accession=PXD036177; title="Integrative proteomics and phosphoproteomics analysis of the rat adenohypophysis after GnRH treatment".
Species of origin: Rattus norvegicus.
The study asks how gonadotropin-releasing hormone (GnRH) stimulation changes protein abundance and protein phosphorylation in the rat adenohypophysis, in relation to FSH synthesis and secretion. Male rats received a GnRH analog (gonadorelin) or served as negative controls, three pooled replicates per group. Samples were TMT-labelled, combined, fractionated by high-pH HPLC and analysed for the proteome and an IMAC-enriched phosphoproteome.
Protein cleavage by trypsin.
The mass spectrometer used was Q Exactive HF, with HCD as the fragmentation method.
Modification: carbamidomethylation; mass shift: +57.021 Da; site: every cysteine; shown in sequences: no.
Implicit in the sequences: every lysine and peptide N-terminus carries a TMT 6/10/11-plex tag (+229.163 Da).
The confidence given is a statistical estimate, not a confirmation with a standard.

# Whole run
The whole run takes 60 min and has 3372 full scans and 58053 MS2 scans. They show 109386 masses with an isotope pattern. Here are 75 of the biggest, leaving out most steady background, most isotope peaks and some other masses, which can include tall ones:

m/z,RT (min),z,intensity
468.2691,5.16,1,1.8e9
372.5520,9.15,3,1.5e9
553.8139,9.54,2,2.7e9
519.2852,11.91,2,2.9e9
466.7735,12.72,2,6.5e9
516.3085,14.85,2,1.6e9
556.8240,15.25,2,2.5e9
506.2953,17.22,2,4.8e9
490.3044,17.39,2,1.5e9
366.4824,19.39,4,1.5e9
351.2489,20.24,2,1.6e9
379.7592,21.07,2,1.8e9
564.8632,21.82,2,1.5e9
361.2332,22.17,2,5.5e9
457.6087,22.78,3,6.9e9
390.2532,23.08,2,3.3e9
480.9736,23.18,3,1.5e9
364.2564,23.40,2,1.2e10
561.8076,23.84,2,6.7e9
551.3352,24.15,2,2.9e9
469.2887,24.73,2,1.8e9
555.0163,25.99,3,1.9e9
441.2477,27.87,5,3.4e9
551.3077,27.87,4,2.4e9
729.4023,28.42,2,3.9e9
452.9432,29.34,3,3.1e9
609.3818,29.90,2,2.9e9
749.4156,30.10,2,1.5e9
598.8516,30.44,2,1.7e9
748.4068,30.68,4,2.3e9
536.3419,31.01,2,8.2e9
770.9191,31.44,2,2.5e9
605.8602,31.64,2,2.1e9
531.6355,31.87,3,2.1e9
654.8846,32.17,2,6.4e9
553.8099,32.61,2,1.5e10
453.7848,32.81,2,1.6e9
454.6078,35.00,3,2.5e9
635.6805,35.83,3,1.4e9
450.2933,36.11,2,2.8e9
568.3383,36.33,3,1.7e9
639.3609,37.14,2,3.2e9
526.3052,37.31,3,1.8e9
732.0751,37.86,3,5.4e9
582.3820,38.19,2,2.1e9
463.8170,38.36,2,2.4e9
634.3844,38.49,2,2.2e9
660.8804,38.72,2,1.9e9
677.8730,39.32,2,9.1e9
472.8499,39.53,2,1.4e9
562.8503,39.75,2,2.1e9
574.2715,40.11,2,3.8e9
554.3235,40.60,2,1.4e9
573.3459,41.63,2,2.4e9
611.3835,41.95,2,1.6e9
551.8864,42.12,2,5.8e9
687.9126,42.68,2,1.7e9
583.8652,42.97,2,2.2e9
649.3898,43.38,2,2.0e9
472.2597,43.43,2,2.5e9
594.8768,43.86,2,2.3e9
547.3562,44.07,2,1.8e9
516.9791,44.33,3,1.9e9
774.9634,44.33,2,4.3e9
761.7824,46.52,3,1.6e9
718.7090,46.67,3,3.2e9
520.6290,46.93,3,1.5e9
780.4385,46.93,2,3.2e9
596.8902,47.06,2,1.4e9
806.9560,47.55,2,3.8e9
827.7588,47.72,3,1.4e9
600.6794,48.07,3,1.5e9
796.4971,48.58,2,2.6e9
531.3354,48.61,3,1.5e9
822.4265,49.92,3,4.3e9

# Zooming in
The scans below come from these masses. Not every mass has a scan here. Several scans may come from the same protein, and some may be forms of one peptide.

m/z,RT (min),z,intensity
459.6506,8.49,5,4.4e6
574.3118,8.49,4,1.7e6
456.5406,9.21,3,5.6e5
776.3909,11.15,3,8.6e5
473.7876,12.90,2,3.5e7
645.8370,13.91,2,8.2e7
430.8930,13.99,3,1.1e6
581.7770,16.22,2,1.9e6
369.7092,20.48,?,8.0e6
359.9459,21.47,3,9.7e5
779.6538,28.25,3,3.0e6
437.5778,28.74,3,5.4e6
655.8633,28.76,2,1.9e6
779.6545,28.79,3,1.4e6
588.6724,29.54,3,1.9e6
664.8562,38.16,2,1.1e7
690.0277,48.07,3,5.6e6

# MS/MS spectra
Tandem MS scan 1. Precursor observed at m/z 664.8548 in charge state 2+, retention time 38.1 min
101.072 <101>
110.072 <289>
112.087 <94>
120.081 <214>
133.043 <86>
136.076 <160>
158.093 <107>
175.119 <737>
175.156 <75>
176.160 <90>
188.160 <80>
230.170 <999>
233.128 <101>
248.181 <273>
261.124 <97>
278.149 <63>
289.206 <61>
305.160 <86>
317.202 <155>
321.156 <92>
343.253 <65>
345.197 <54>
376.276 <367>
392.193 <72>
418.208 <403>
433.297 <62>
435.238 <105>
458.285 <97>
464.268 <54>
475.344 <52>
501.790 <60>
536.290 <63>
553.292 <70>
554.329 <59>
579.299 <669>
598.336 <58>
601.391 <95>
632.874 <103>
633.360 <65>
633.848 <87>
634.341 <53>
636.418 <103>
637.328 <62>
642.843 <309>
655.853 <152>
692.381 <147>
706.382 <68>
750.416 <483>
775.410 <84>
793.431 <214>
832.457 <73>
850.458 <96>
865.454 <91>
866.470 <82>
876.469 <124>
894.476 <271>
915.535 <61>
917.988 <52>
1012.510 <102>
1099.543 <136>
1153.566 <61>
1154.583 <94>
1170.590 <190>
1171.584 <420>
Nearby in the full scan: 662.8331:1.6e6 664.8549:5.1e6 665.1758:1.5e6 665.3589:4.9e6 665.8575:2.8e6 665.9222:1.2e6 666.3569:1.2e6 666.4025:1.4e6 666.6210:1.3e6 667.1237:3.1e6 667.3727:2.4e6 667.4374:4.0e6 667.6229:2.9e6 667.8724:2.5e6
Candidate: SFDLTTPYR
Chance of being right: 0.99
Ion assignments:
* 112.087 = immonium R-NH3
* 120.081 = immonium F
* 136.076 = immonium Y
* 158.093 = y1-NH3
* 175.119 = y1
* 230.170 = whole tag
* 233.128 = int PY-CO
* 261.124 = int PY
* 289.206 = a1
* 317.202 = b1
* 321.156 = y2-NH3
* 418.208 = y3-NH3
* 435.238 = y3
* 464.268 = b2
* 536.290 = y4
* 579.299 = b3
* 637.328 = y5
* 655.853 = precursor-H2O^2+
* 692.381 = b4
* 750.416 = y6
* 775.410 = b5-H2O
* 793.431 = b5
* 865.454 = y7
* 876.469 = b6-H2O
* 894.476 = b6
* 1012.510 = y8
* 1154.583 = b8

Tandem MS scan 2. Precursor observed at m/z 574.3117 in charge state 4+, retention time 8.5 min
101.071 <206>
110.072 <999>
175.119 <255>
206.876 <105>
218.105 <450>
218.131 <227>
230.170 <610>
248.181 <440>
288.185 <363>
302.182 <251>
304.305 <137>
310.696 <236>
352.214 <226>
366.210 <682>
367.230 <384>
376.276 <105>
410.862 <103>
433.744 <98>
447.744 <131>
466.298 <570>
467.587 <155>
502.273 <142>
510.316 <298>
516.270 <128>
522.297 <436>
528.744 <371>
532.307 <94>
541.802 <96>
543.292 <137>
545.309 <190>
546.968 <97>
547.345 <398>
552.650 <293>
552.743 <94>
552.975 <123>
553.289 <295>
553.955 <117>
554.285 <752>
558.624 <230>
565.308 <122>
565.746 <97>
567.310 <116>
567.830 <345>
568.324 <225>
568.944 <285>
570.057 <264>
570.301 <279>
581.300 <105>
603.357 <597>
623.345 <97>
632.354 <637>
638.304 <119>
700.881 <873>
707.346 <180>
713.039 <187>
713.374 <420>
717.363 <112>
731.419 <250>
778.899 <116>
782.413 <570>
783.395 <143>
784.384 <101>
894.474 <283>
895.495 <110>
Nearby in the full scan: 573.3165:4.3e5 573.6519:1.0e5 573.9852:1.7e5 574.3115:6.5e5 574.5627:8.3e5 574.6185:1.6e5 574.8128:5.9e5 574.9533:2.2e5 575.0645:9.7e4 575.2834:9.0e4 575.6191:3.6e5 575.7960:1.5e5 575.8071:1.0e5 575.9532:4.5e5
Candidate: HVHQYHEDKDNGK
Chance of being right: 0.99
Ion assignments:
* 101.071 = immonium Q
* 110.072 = immonium H
* 230.170 = whole tag
* 302.182 = b3^2+
* 366.210 = b4^2+
* 367.230 = b1
* 376.276 = y1
* 447.744 = b5^2+
* 466.298 = b2
* 467.587 = y8^3+
* 510.316 = y5^2+
* 516.270 = b6^2+
* 547.345 = y3
* 567.830 = y6^2+
* 570.057 = precursor-NH3^4+
* 603.357 = b3
* 623.345 = y7-H2O^2+
* 632.354 = y7^2+
* 638.304 = b8^2+
* 700.881 = y8^2+
* 717.363 = int EDKD
* 731.419 = b4
* 782.413 = y9^2+
* 894.474 = b5

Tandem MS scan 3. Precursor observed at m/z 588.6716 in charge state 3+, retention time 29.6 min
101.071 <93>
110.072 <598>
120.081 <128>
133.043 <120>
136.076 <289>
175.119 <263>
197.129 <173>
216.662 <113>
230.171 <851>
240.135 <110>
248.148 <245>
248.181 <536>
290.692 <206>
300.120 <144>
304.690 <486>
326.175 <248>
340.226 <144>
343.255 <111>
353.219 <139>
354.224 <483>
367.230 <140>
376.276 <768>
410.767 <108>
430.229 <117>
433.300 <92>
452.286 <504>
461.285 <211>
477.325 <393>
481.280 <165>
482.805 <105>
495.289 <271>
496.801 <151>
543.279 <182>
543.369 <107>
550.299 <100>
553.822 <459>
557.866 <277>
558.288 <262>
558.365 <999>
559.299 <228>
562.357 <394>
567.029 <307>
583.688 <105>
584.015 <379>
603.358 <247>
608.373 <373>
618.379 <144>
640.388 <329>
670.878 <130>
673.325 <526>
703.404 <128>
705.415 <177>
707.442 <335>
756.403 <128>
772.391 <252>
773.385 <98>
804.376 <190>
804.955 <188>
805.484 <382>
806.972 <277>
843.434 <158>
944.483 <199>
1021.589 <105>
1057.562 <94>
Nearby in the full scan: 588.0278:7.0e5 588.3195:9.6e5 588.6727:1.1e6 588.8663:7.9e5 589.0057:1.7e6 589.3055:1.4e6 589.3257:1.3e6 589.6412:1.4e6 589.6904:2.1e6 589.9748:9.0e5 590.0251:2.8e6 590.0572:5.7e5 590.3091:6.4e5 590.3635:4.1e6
Candidate: HQLVLTAVDGGTPAR
Chance of being right: 0.99
Ion assignments:
* 101.071 = immonium Q
* 110.072 = immonium H
* 175.119 = y1
* 230.171 = whole tag
* 248.148 = b2^2+
* 304.690 = b3^2+
* 354.224 = b4^2+
* 367.230 = b1
* 410.767 = b5^2+
* 452.286 = b6-H2O^2+
* 461.285 = b6^2+
* 495.289 = b2
* 608.373 = b3
* 673.325 = y7
* 707.442 = b4
* 772.391 = y8
* 843.434 = y9
* 944.483 = y10
* 1057.562 = y11

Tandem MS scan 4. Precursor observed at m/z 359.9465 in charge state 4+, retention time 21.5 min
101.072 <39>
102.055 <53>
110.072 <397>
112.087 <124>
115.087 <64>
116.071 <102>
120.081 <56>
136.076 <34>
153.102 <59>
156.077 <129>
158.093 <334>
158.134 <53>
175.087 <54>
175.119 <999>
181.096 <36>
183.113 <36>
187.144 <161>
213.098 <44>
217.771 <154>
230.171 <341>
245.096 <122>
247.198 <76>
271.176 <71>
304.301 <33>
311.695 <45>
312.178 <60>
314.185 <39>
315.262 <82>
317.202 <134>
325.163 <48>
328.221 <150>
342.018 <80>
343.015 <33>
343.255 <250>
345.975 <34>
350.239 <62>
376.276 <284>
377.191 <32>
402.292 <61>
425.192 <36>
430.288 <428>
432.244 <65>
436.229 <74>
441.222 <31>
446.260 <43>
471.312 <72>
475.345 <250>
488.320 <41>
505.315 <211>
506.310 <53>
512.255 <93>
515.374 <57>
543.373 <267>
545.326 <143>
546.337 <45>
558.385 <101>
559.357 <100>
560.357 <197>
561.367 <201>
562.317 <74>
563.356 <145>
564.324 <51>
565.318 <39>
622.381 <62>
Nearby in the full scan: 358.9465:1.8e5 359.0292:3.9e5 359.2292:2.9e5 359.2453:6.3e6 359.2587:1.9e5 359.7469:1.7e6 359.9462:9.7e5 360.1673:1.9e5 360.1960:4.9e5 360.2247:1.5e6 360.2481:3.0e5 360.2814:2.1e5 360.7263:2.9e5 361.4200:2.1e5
Candidate: not identified

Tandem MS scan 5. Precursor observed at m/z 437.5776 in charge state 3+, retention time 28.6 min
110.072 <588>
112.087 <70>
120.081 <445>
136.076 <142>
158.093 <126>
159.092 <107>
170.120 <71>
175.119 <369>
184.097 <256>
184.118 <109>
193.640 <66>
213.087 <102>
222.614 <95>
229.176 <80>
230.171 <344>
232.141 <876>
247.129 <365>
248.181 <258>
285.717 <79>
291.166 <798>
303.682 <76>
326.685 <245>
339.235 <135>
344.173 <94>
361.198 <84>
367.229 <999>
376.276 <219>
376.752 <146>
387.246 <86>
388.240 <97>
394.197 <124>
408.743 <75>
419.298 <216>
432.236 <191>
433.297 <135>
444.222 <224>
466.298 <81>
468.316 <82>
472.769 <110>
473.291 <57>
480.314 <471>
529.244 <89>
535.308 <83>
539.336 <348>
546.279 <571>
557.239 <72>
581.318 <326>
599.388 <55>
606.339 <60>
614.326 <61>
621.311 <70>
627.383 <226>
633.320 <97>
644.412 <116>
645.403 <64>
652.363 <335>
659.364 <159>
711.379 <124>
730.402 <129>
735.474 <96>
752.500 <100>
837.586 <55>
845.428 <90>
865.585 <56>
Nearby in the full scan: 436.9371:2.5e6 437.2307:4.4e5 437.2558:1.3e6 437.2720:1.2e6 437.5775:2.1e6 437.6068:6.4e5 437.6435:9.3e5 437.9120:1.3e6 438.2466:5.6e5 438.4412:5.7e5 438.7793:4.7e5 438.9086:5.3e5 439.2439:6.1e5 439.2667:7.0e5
Candidate: HVDALNAWR
Chance of being right: 0.99
Ion assignments:
* 110.072 = immonium H
* 112.087 = immonium R-NH3
* 158.093 = y1-NH3
* 159.092 = immonium W
* 175.119 = y1
* 184.118 = b1^2+
* 230.171 = whole tag
* 291.166 = b3^2+
* 326.685 = b4^2+
* 339.235 = a1
* 344.173 = y2-NH3
* 361.198 = y2
* 367.229 = b1
* 432.236 = y3
* 466.298 = b2
* 546.279 = y4
* 652.363 = b4
* 659.364 = y5
* 730.402 = y6
* 845.428 = y7
Likely co-fragmented peptide: RVIPGLPDGR [z=3] - y2 232.141, y4 444.222, y6 614.326, y7 711.379, b5 752.500, b6 865.585

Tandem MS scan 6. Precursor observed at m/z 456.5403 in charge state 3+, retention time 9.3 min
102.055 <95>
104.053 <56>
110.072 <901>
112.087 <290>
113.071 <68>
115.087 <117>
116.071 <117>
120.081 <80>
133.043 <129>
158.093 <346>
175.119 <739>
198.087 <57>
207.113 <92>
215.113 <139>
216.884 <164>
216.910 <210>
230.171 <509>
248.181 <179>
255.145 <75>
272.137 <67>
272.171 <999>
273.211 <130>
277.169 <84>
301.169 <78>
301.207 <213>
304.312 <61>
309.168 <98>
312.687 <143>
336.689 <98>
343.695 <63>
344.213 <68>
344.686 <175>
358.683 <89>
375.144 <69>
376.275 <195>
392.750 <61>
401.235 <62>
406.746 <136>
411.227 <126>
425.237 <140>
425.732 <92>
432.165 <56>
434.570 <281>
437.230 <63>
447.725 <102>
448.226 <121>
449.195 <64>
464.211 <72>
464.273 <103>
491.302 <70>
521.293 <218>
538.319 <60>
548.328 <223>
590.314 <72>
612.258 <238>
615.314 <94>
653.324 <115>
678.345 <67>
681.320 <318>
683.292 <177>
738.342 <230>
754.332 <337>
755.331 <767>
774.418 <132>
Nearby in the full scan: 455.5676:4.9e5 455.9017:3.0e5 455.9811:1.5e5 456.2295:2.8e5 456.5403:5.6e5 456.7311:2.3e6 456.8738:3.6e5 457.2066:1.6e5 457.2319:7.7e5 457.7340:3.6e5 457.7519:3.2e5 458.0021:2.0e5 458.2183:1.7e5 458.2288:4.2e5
Candidate: not identified

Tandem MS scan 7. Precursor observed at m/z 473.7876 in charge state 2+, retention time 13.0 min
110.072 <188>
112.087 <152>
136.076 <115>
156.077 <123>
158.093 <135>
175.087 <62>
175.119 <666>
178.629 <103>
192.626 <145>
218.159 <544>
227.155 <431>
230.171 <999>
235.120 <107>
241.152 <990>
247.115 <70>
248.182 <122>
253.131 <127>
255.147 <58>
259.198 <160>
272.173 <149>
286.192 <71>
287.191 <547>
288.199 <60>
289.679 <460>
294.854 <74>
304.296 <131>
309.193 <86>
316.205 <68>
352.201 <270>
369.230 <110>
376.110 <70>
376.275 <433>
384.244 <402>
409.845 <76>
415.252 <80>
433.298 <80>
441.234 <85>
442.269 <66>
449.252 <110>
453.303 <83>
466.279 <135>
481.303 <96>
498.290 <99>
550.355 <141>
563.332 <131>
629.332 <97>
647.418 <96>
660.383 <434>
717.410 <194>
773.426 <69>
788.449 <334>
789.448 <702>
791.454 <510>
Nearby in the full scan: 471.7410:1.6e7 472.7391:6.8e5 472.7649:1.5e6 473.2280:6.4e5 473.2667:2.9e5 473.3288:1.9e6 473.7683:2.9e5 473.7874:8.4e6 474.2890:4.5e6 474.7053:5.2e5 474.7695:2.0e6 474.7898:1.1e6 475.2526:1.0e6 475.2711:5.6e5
Candidate: GPPPPPR
Chance of being right: 0.99
Ion assignments:
* 112.087 = immonium R-NH3
* 158.093 = y1-NH3
* 175.119 = y1
* 230.171 = whole tag
* 255.147 = y2-NH3
* 259.198 = a1
* 272.173 = y2
* 287.191 = b1
* 352.201 = y3-NH3
* 369.230 = y3
* 384.244 = b2
* 449.252 = y4-NH3
* 453.303 = a3
* 466.279 = y4
* 481.303 = b3
* 563.332 = y5
* 660.383 = y6

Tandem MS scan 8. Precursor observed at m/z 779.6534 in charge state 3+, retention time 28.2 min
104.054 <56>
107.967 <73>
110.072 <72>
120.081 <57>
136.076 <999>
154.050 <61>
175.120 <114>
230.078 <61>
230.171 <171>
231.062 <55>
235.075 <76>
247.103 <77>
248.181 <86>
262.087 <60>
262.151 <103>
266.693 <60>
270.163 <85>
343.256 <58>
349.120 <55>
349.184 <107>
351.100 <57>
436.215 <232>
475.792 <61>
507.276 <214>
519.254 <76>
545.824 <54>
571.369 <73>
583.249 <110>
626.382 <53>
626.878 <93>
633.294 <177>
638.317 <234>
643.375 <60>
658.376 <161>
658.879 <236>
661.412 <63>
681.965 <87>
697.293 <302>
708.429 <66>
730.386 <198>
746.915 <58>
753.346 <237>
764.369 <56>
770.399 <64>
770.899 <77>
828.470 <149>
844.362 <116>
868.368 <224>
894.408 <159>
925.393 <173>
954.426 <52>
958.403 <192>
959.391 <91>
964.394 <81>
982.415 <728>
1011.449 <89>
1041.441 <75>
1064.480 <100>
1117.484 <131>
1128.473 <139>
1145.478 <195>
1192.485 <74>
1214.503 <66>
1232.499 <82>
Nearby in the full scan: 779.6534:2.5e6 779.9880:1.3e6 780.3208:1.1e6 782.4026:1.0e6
Candidate: GGYMDDGGYSM(ox)NFNM(ox)SSSR
Chance of being right: 0.99
Ion assignments:
* 104.054 = immonium M
* 120.081 = immonium F
* 136.076 = immonium Y
* 175.120 = y1
* 230.078 = int DGG
* 230.171 = whole tag
* 231.062 = int DD
* 235.075 = int SM(ox)
* 262.087 = int M(ox)N
* 262.151 = y2
* 349.120 = int SM(ox)N
* 349.184 = y3
* 436.215 = y4
* 507.276 = b3
* 519.254 = y5-CH4SO
* 583.249 = y5
* 633.294 = y6-CH4SO
* 638.317 = b4
* 697.293 = y6
* 753.346 = b5
* 844.362 = y7
* 868.368 = b6
* 894.408 = y8-CH4SO
* 925.393 = b7
* 954.426 = a8
* 958.403 = y8
* 964.394 = b8-H2O
* 982.415 = b8
* 1041.441 = y9-CH4SO
* 1117.484 = a9
* 1128.473 = y10-CH4SO
* 1145.478 = b9
* 1192.485 = y10
* 1214.503 = b10-H2O
* 1232.499 = b10

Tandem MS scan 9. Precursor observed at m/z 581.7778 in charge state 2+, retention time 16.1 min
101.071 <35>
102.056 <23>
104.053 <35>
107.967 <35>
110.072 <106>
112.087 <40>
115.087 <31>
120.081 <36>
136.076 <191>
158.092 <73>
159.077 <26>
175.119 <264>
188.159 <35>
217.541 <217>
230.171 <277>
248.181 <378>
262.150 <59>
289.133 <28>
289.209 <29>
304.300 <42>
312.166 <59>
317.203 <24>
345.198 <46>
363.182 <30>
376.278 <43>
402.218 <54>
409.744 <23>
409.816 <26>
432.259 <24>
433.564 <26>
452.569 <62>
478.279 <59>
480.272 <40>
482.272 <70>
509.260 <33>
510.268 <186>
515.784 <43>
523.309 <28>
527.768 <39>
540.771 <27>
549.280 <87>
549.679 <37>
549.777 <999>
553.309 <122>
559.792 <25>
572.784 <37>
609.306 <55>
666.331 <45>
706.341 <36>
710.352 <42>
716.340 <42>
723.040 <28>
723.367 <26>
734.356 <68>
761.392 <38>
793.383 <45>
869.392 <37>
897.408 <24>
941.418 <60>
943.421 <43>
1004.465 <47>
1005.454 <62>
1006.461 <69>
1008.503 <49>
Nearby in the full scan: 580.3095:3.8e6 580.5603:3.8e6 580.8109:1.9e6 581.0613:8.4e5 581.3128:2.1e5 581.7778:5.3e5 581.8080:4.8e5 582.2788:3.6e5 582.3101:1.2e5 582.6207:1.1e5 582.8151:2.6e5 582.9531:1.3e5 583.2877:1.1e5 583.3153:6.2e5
Candidate: SYETM(ox)MR
Chance of being right: 0.90
Ion assignments:
* 102.056 = immonium E
* 104.053 = immonium M
* 112.087 = immonium R-NH3
* 136.076 = immonium Y
* 158.092 = y1-NH3
* 175.119 = y1
* 230.171 = whole tag
* 289.133 = y2-NH3
* 289.209 = a1
* 317.203 = b1
* 480.272 = b2
* 549.777 = precursor-CH4SO^2+
* 609.306 = b3
* 710.352 = b4

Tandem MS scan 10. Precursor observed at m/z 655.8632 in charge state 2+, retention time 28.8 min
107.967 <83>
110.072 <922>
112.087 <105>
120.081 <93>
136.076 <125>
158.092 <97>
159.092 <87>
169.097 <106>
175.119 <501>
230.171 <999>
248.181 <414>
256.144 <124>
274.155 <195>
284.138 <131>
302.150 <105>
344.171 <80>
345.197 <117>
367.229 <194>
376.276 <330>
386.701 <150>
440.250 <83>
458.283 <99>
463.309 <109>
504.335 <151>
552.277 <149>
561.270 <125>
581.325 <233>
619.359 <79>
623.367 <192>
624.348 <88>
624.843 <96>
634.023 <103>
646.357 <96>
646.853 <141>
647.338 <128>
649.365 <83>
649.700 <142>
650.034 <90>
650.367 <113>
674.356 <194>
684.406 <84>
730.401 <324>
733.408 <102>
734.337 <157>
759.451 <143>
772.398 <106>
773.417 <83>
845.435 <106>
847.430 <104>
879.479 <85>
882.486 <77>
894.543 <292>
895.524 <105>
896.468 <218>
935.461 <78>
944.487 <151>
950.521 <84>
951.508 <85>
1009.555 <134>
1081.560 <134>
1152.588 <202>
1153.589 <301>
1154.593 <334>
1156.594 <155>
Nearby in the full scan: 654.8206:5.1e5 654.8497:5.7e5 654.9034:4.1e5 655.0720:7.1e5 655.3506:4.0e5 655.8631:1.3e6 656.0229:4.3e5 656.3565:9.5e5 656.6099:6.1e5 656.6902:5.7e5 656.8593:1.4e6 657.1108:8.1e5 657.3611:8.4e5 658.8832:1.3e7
The same neutral mass as scan 5, at another charge and at about the same time. Recurring here: that scan's b1, y1, y6 and y7.
Candidate: HVDALNAWR
Chance of being right: 0.99
Ion assignments:
* 110.072 = immonium H
* 112.087 = immonium R-NH3
* 158.092 = y1-NH3
* 159.092 = immonium W
* 175.119 = y1
* 230.171 = whole tag
* 344.171 = y2-NH3
* 367.229 = b1
* 440.250 = b6^2+
* 581.325 = b3
* 646.853 = precursor-H2O^2+
* 647.338 = precursor-NH3^2+
* 730.401 = y6
* 845.435 = y7
* 879.479 = b6
* 944.487 = y8
* 950.521 = b7
Likely co-fragmented peptide: YGAHNYHPLPVALER [z=3] - y6 684.406, b5 772.398, y8 894.543, b6 935.461

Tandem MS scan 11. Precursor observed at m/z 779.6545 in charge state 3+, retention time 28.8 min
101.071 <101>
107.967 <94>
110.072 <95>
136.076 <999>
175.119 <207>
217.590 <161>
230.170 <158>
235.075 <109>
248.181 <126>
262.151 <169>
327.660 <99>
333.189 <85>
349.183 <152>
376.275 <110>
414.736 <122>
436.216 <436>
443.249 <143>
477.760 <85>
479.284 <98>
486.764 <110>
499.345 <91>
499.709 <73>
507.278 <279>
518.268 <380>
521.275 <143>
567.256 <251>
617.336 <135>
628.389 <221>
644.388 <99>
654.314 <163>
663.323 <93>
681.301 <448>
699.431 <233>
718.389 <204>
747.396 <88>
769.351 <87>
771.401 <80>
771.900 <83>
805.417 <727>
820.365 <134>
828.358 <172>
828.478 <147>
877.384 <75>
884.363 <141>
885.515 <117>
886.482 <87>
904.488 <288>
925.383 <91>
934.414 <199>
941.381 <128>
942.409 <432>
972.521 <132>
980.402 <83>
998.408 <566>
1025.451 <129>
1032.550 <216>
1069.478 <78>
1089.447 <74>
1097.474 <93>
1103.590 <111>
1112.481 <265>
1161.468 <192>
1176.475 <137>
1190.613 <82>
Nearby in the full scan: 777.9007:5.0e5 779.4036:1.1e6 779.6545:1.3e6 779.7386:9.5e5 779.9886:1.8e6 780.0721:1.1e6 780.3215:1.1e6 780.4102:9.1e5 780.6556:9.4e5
Same precursor as scan 8. A modification may sit on another residue here, which would move the fragments between the two sites. Recurring here: that scan's b3, y1, y2, y3 and y4.
Candidate: GGYM(ox)DDGGYSM(ox)NFNMSSSR
Chance of being right: 0.99
Ion assignments:
* 136.076 = immonium Y
* 175.119 = y1
* 230.170 = whole tag
* 235.075 = int SM(ox)
* 262.151 = y2
* 349.183 = y3
* 436.216 = y4
* 479.284 = a3
* 507.278 = b3
* 567.256 = y5
* 654.314 = b4
* 681.301 = y6
* 820.365 = b6-CH4SO
* 877.384 = b7-CH4SO
* 884.363 = b6
* 925.383 = y8-NH3
* 934.414 = b8-CH4SO
* 941.381 = b7
* 942.409 = y8
* 980.402 = b8-H2O
* 998.408 = b8
* 1025.451 = y9-CH4SO
* 1089.447 = y9
* 1097.474 = b9-CH4SO
* 1112.481 = y10-CH4SO
* 1161.468 = b9
* 1176.475 = y10

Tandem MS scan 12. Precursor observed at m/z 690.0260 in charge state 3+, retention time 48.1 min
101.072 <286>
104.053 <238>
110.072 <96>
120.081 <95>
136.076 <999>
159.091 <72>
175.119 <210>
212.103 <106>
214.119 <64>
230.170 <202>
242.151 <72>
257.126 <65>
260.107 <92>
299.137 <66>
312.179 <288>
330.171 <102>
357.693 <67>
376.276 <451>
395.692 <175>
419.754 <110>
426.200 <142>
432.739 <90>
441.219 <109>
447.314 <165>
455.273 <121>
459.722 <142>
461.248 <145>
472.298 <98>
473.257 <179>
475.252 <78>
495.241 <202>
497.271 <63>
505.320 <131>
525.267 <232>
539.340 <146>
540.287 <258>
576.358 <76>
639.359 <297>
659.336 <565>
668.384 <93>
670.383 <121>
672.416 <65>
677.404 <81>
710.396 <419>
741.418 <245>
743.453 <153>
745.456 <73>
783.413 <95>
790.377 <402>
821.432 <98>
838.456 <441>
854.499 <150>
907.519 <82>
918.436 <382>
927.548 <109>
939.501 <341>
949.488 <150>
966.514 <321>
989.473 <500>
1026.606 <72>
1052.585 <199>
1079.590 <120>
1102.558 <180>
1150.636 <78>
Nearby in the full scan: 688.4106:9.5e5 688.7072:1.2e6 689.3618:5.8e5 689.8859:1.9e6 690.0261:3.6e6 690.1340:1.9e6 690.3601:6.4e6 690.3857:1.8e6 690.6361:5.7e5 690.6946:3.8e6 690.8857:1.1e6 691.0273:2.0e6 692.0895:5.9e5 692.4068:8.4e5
Candidate: NEWMQALQQAVVEHR
Chance of being right: 0.99
Ion assignments:
* 101.072 = immonium Q
* 104.053 = immonium M
* 110.072 = immonium H
* 159.091 = immonium W
* 175.119 = y1
* 230.170 = whole tag
* 242.151 = int LQ
* 257.126 = int QQ
* 260.107 = int MQ
* 312.179 = y2
* 441.219 = y3
* 473.257 = b2
* 475.252 = y8-NH3^2+
* 540.287 = y4
* 639.359 = y5
* 659.336 = b3
* 710.396 = y6
* 790.377 = b4
* 821.432 = y7-NH3
* 838.456 = y7
* 918.436 = b5
* 949.488 = y8-NH3
* 966.514 = y8
* 989.473 = b6
* 1079.590 = y9
* 1102.558 = b7
* 1150.636 = y10
Likely co-fragmented peptide: DLLTAYYDVDYEK [z=3] - y1 376.276, y2 505.320, y3 668.384, b4 672.416, b5 743.453, y4 783.413

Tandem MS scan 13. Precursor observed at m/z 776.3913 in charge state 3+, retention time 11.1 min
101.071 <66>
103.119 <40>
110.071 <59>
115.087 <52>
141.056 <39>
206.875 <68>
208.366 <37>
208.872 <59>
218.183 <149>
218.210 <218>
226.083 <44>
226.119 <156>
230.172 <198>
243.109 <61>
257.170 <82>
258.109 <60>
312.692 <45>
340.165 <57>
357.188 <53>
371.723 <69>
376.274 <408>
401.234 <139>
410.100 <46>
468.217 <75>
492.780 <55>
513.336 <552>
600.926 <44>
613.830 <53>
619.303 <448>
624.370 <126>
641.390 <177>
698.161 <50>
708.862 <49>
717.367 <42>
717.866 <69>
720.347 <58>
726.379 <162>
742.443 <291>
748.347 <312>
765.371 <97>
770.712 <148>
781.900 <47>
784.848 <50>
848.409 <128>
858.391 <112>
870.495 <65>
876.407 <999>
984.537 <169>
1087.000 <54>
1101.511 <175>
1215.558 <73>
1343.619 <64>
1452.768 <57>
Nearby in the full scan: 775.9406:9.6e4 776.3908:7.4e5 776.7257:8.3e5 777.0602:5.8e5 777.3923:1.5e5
Candidate: GNW(diox)EQPQNQNQTQHK
Chance of being right: 0.90
Ion assignments:
* 101.071 = immonium Q
* 110.071 = immonium H
* 226.119 = int QP
* 230.172 = whole tag
* 243.109 = int QN
* 257.170 = y2^2+
* 258.109 = int EQ
* 312.692 = y3-NH3^2+
* 371.723 = y4^2+
* 376.274 = y1
* 401.234 = b2
* 468.217 = int QPQN
* 492.780 = y6^2+
* 513.336 = y2
* 613.830 = y8^2+
* 619.303 = b3
* 624.370 = y3-NH3
* 641.390 = y3
* 717.367 = y10-H2O^2+
* 717.866 = y10-NH3^2+
* 720.347 = a4
* 726.379 = y10^2+
* 742.443 = y4
* 748.347 = b4
* 770.712 = precursor-NH3^3+
* 781.900 = y11-NH3^2+
* 848.409 = a5
* 858.391 = b5-H2O
* 870.495 = y5
* 876.407 = b5
* 984.537 = y6
* 1101.511 = b7
* 1215.558 = b8
* 1343.619 = b9

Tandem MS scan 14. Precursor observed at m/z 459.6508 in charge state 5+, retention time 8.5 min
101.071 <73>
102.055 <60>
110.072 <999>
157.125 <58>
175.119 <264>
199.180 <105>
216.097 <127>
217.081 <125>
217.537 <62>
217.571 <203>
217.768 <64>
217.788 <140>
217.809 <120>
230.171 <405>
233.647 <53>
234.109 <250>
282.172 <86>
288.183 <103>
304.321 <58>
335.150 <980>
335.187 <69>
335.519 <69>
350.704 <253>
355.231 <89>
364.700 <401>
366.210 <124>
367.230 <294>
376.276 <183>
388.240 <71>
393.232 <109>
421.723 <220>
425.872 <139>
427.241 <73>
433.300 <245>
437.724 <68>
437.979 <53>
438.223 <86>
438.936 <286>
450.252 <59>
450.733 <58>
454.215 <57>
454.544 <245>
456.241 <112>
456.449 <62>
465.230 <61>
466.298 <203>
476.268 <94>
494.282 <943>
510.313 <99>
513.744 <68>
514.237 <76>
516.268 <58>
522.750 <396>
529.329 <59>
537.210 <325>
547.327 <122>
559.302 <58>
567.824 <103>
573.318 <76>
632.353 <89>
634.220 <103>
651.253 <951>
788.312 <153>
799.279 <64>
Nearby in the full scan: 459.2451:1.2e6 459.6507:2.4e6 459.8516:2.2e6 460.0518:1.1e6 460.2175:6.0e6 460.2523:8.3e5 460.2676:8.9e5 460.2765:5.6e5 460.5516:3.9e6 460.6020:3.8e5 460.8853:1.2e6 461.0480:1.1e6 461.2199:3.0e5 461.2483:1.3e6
Same neutral mass as scan 2, in a different charge state and at about the same time. Shared peaks include that scan's b1, b2, b4^2+, b6^2+, y1, y5^2+, y6^2+ and y7^2+.
Candidate: HVHQYHEDKDNGK
Chance of being right: 0.99
Ion assignments:
* 101.071 = immonium Q
* 102.055 = immonium E
* 110.072 = immonium H
* 230.171 = whole tag
* 366.210 = b4^2+
* 367.230 = b1
* 376.276 = y1
* 425.872 = b8^3+
* 433.300 = y2
* 456.241 = precursor-NH3^5+
* 466.298 = b2
* 510.313 = y5^2+
* 516.268 = b6^2+
* 529.329 = y3-H2O
* 567.824 = y6^2+
* 632.353 = y7^2+

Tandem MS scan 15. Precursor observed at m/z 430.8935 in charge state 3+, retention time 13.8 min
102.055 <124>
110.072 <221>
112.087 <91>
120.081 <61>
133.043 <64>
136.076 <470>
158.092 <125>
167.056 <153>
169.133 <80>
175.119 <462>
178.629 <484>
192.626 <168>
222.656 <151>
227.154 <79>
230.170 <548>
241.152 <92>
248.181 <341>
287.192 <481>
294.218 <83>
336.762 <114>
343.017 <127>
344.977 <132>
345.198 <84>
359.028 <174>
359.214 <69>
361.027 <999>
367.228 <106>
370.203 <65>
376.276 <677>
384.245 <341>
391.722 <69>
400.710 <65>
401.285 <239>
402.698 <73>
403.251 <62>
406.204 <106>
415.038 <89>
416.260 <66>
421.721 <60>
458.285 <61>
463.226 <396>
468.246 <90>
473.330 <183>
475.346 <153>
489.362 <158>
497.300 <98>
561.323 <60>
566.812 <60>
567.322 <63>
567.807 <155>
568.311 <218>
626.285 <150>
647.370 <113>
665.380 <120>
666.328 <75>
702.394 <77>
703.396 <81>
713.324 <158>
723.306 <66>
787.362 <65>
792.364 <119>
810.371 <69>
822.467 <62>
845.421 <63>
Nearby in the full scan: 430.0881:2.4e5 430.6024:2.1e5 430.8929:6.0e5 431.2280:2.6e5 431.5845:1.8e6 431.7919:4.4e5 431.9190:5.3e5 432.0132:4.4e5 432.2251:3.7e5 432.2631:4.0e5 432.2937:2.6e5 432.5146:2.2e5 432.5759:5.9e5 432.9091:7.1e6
Candidate: GPPPSYGGSSR
Chance of being right: 0.99
Ion assignments:
* 112.087 = immonium R-NH3
* 136.076 = immonium Y
* 158.092 = y1-NH3
* 175.119 = y1
* 230.170 = whole tag
* 287.192 = b1
* 384.245 = b2
* 406.204 = y4
* 463.226 = y5
* 626.285 = y6
* 647.370 = b5-H2O
* 665.380 = b5
* 713.324 = y7
* 792.364 = y8-H2O
* 810.371 = y8

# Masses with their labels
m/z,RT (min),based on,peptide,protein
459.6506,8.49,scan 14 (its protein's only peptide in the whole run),HVHQYHEDKDNGK,Erlec1 (rests on one peptide)
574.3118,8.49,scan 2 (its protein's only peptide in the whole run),HVHQYHEDKDNGK,Erlec1 (rests on one peptide)
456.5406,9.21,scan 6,unknown,-
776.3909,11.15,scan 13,GNW(diox)EQPQNQNQTQHK,Ubap2l
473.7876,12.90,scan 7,GPPPPPR,Rbmxl1 (or a close relative)
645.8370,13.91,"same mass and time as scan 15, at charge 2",GPPPSYGGSSR,Rbmxl1 (or a close relative)
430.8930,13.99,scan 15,GPPPSYGGSSR,Rbmxl1 (or a close relative)
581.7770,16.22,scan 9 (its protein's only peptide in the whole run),SYETM(ox)MR,Reep2 (rests on one peptide)
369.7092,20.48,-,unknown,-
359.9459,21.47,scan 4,unknown,-
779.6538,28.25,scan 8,GGYMDDGGYSM(ox)NFNM(ox)SSSR,Rbmxl1 (or a close relative)
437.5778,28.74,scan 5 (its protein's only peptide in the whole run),HVDALNAWR,Tmtc4 (rests on one peptide)
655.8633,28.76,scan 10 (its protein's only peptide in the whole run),HVDALNAWR,Tmtc4 (rests on one peptide)
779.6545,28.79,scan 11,GGYM(ox)DDGGYSM(ox)NFNMSSSR,Rbmxl1 (or a close relative)
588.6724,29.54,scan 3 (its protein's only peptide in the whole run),HQLVLTAVDGGTPAR,Pcdhgc5 (rests on one peptide)
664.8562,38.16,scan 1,SFDLTTPYR,Arap1
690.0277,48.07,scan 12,NEWMQALQQAVVEHR,Arap1

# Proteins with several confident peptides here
- Scans 1 and 12: 2 peptides of Arf-GAP with Rho-GAP domain, ANK repeat and PH domain-containing protein 1 (Arap1, A0A8I6AQA1). These scans cover residues 411-425 and 501-509 of its 1454 residues.
- Scans 7, 8, 11 and 15: 3 peptides of RNA binding motif protein, X-linked-like-1 (Rbmxl1, D4AE41). These scans cover residues 95-101, 123-141 and 296-306 of its 388 residues. Each could also come from a close relative.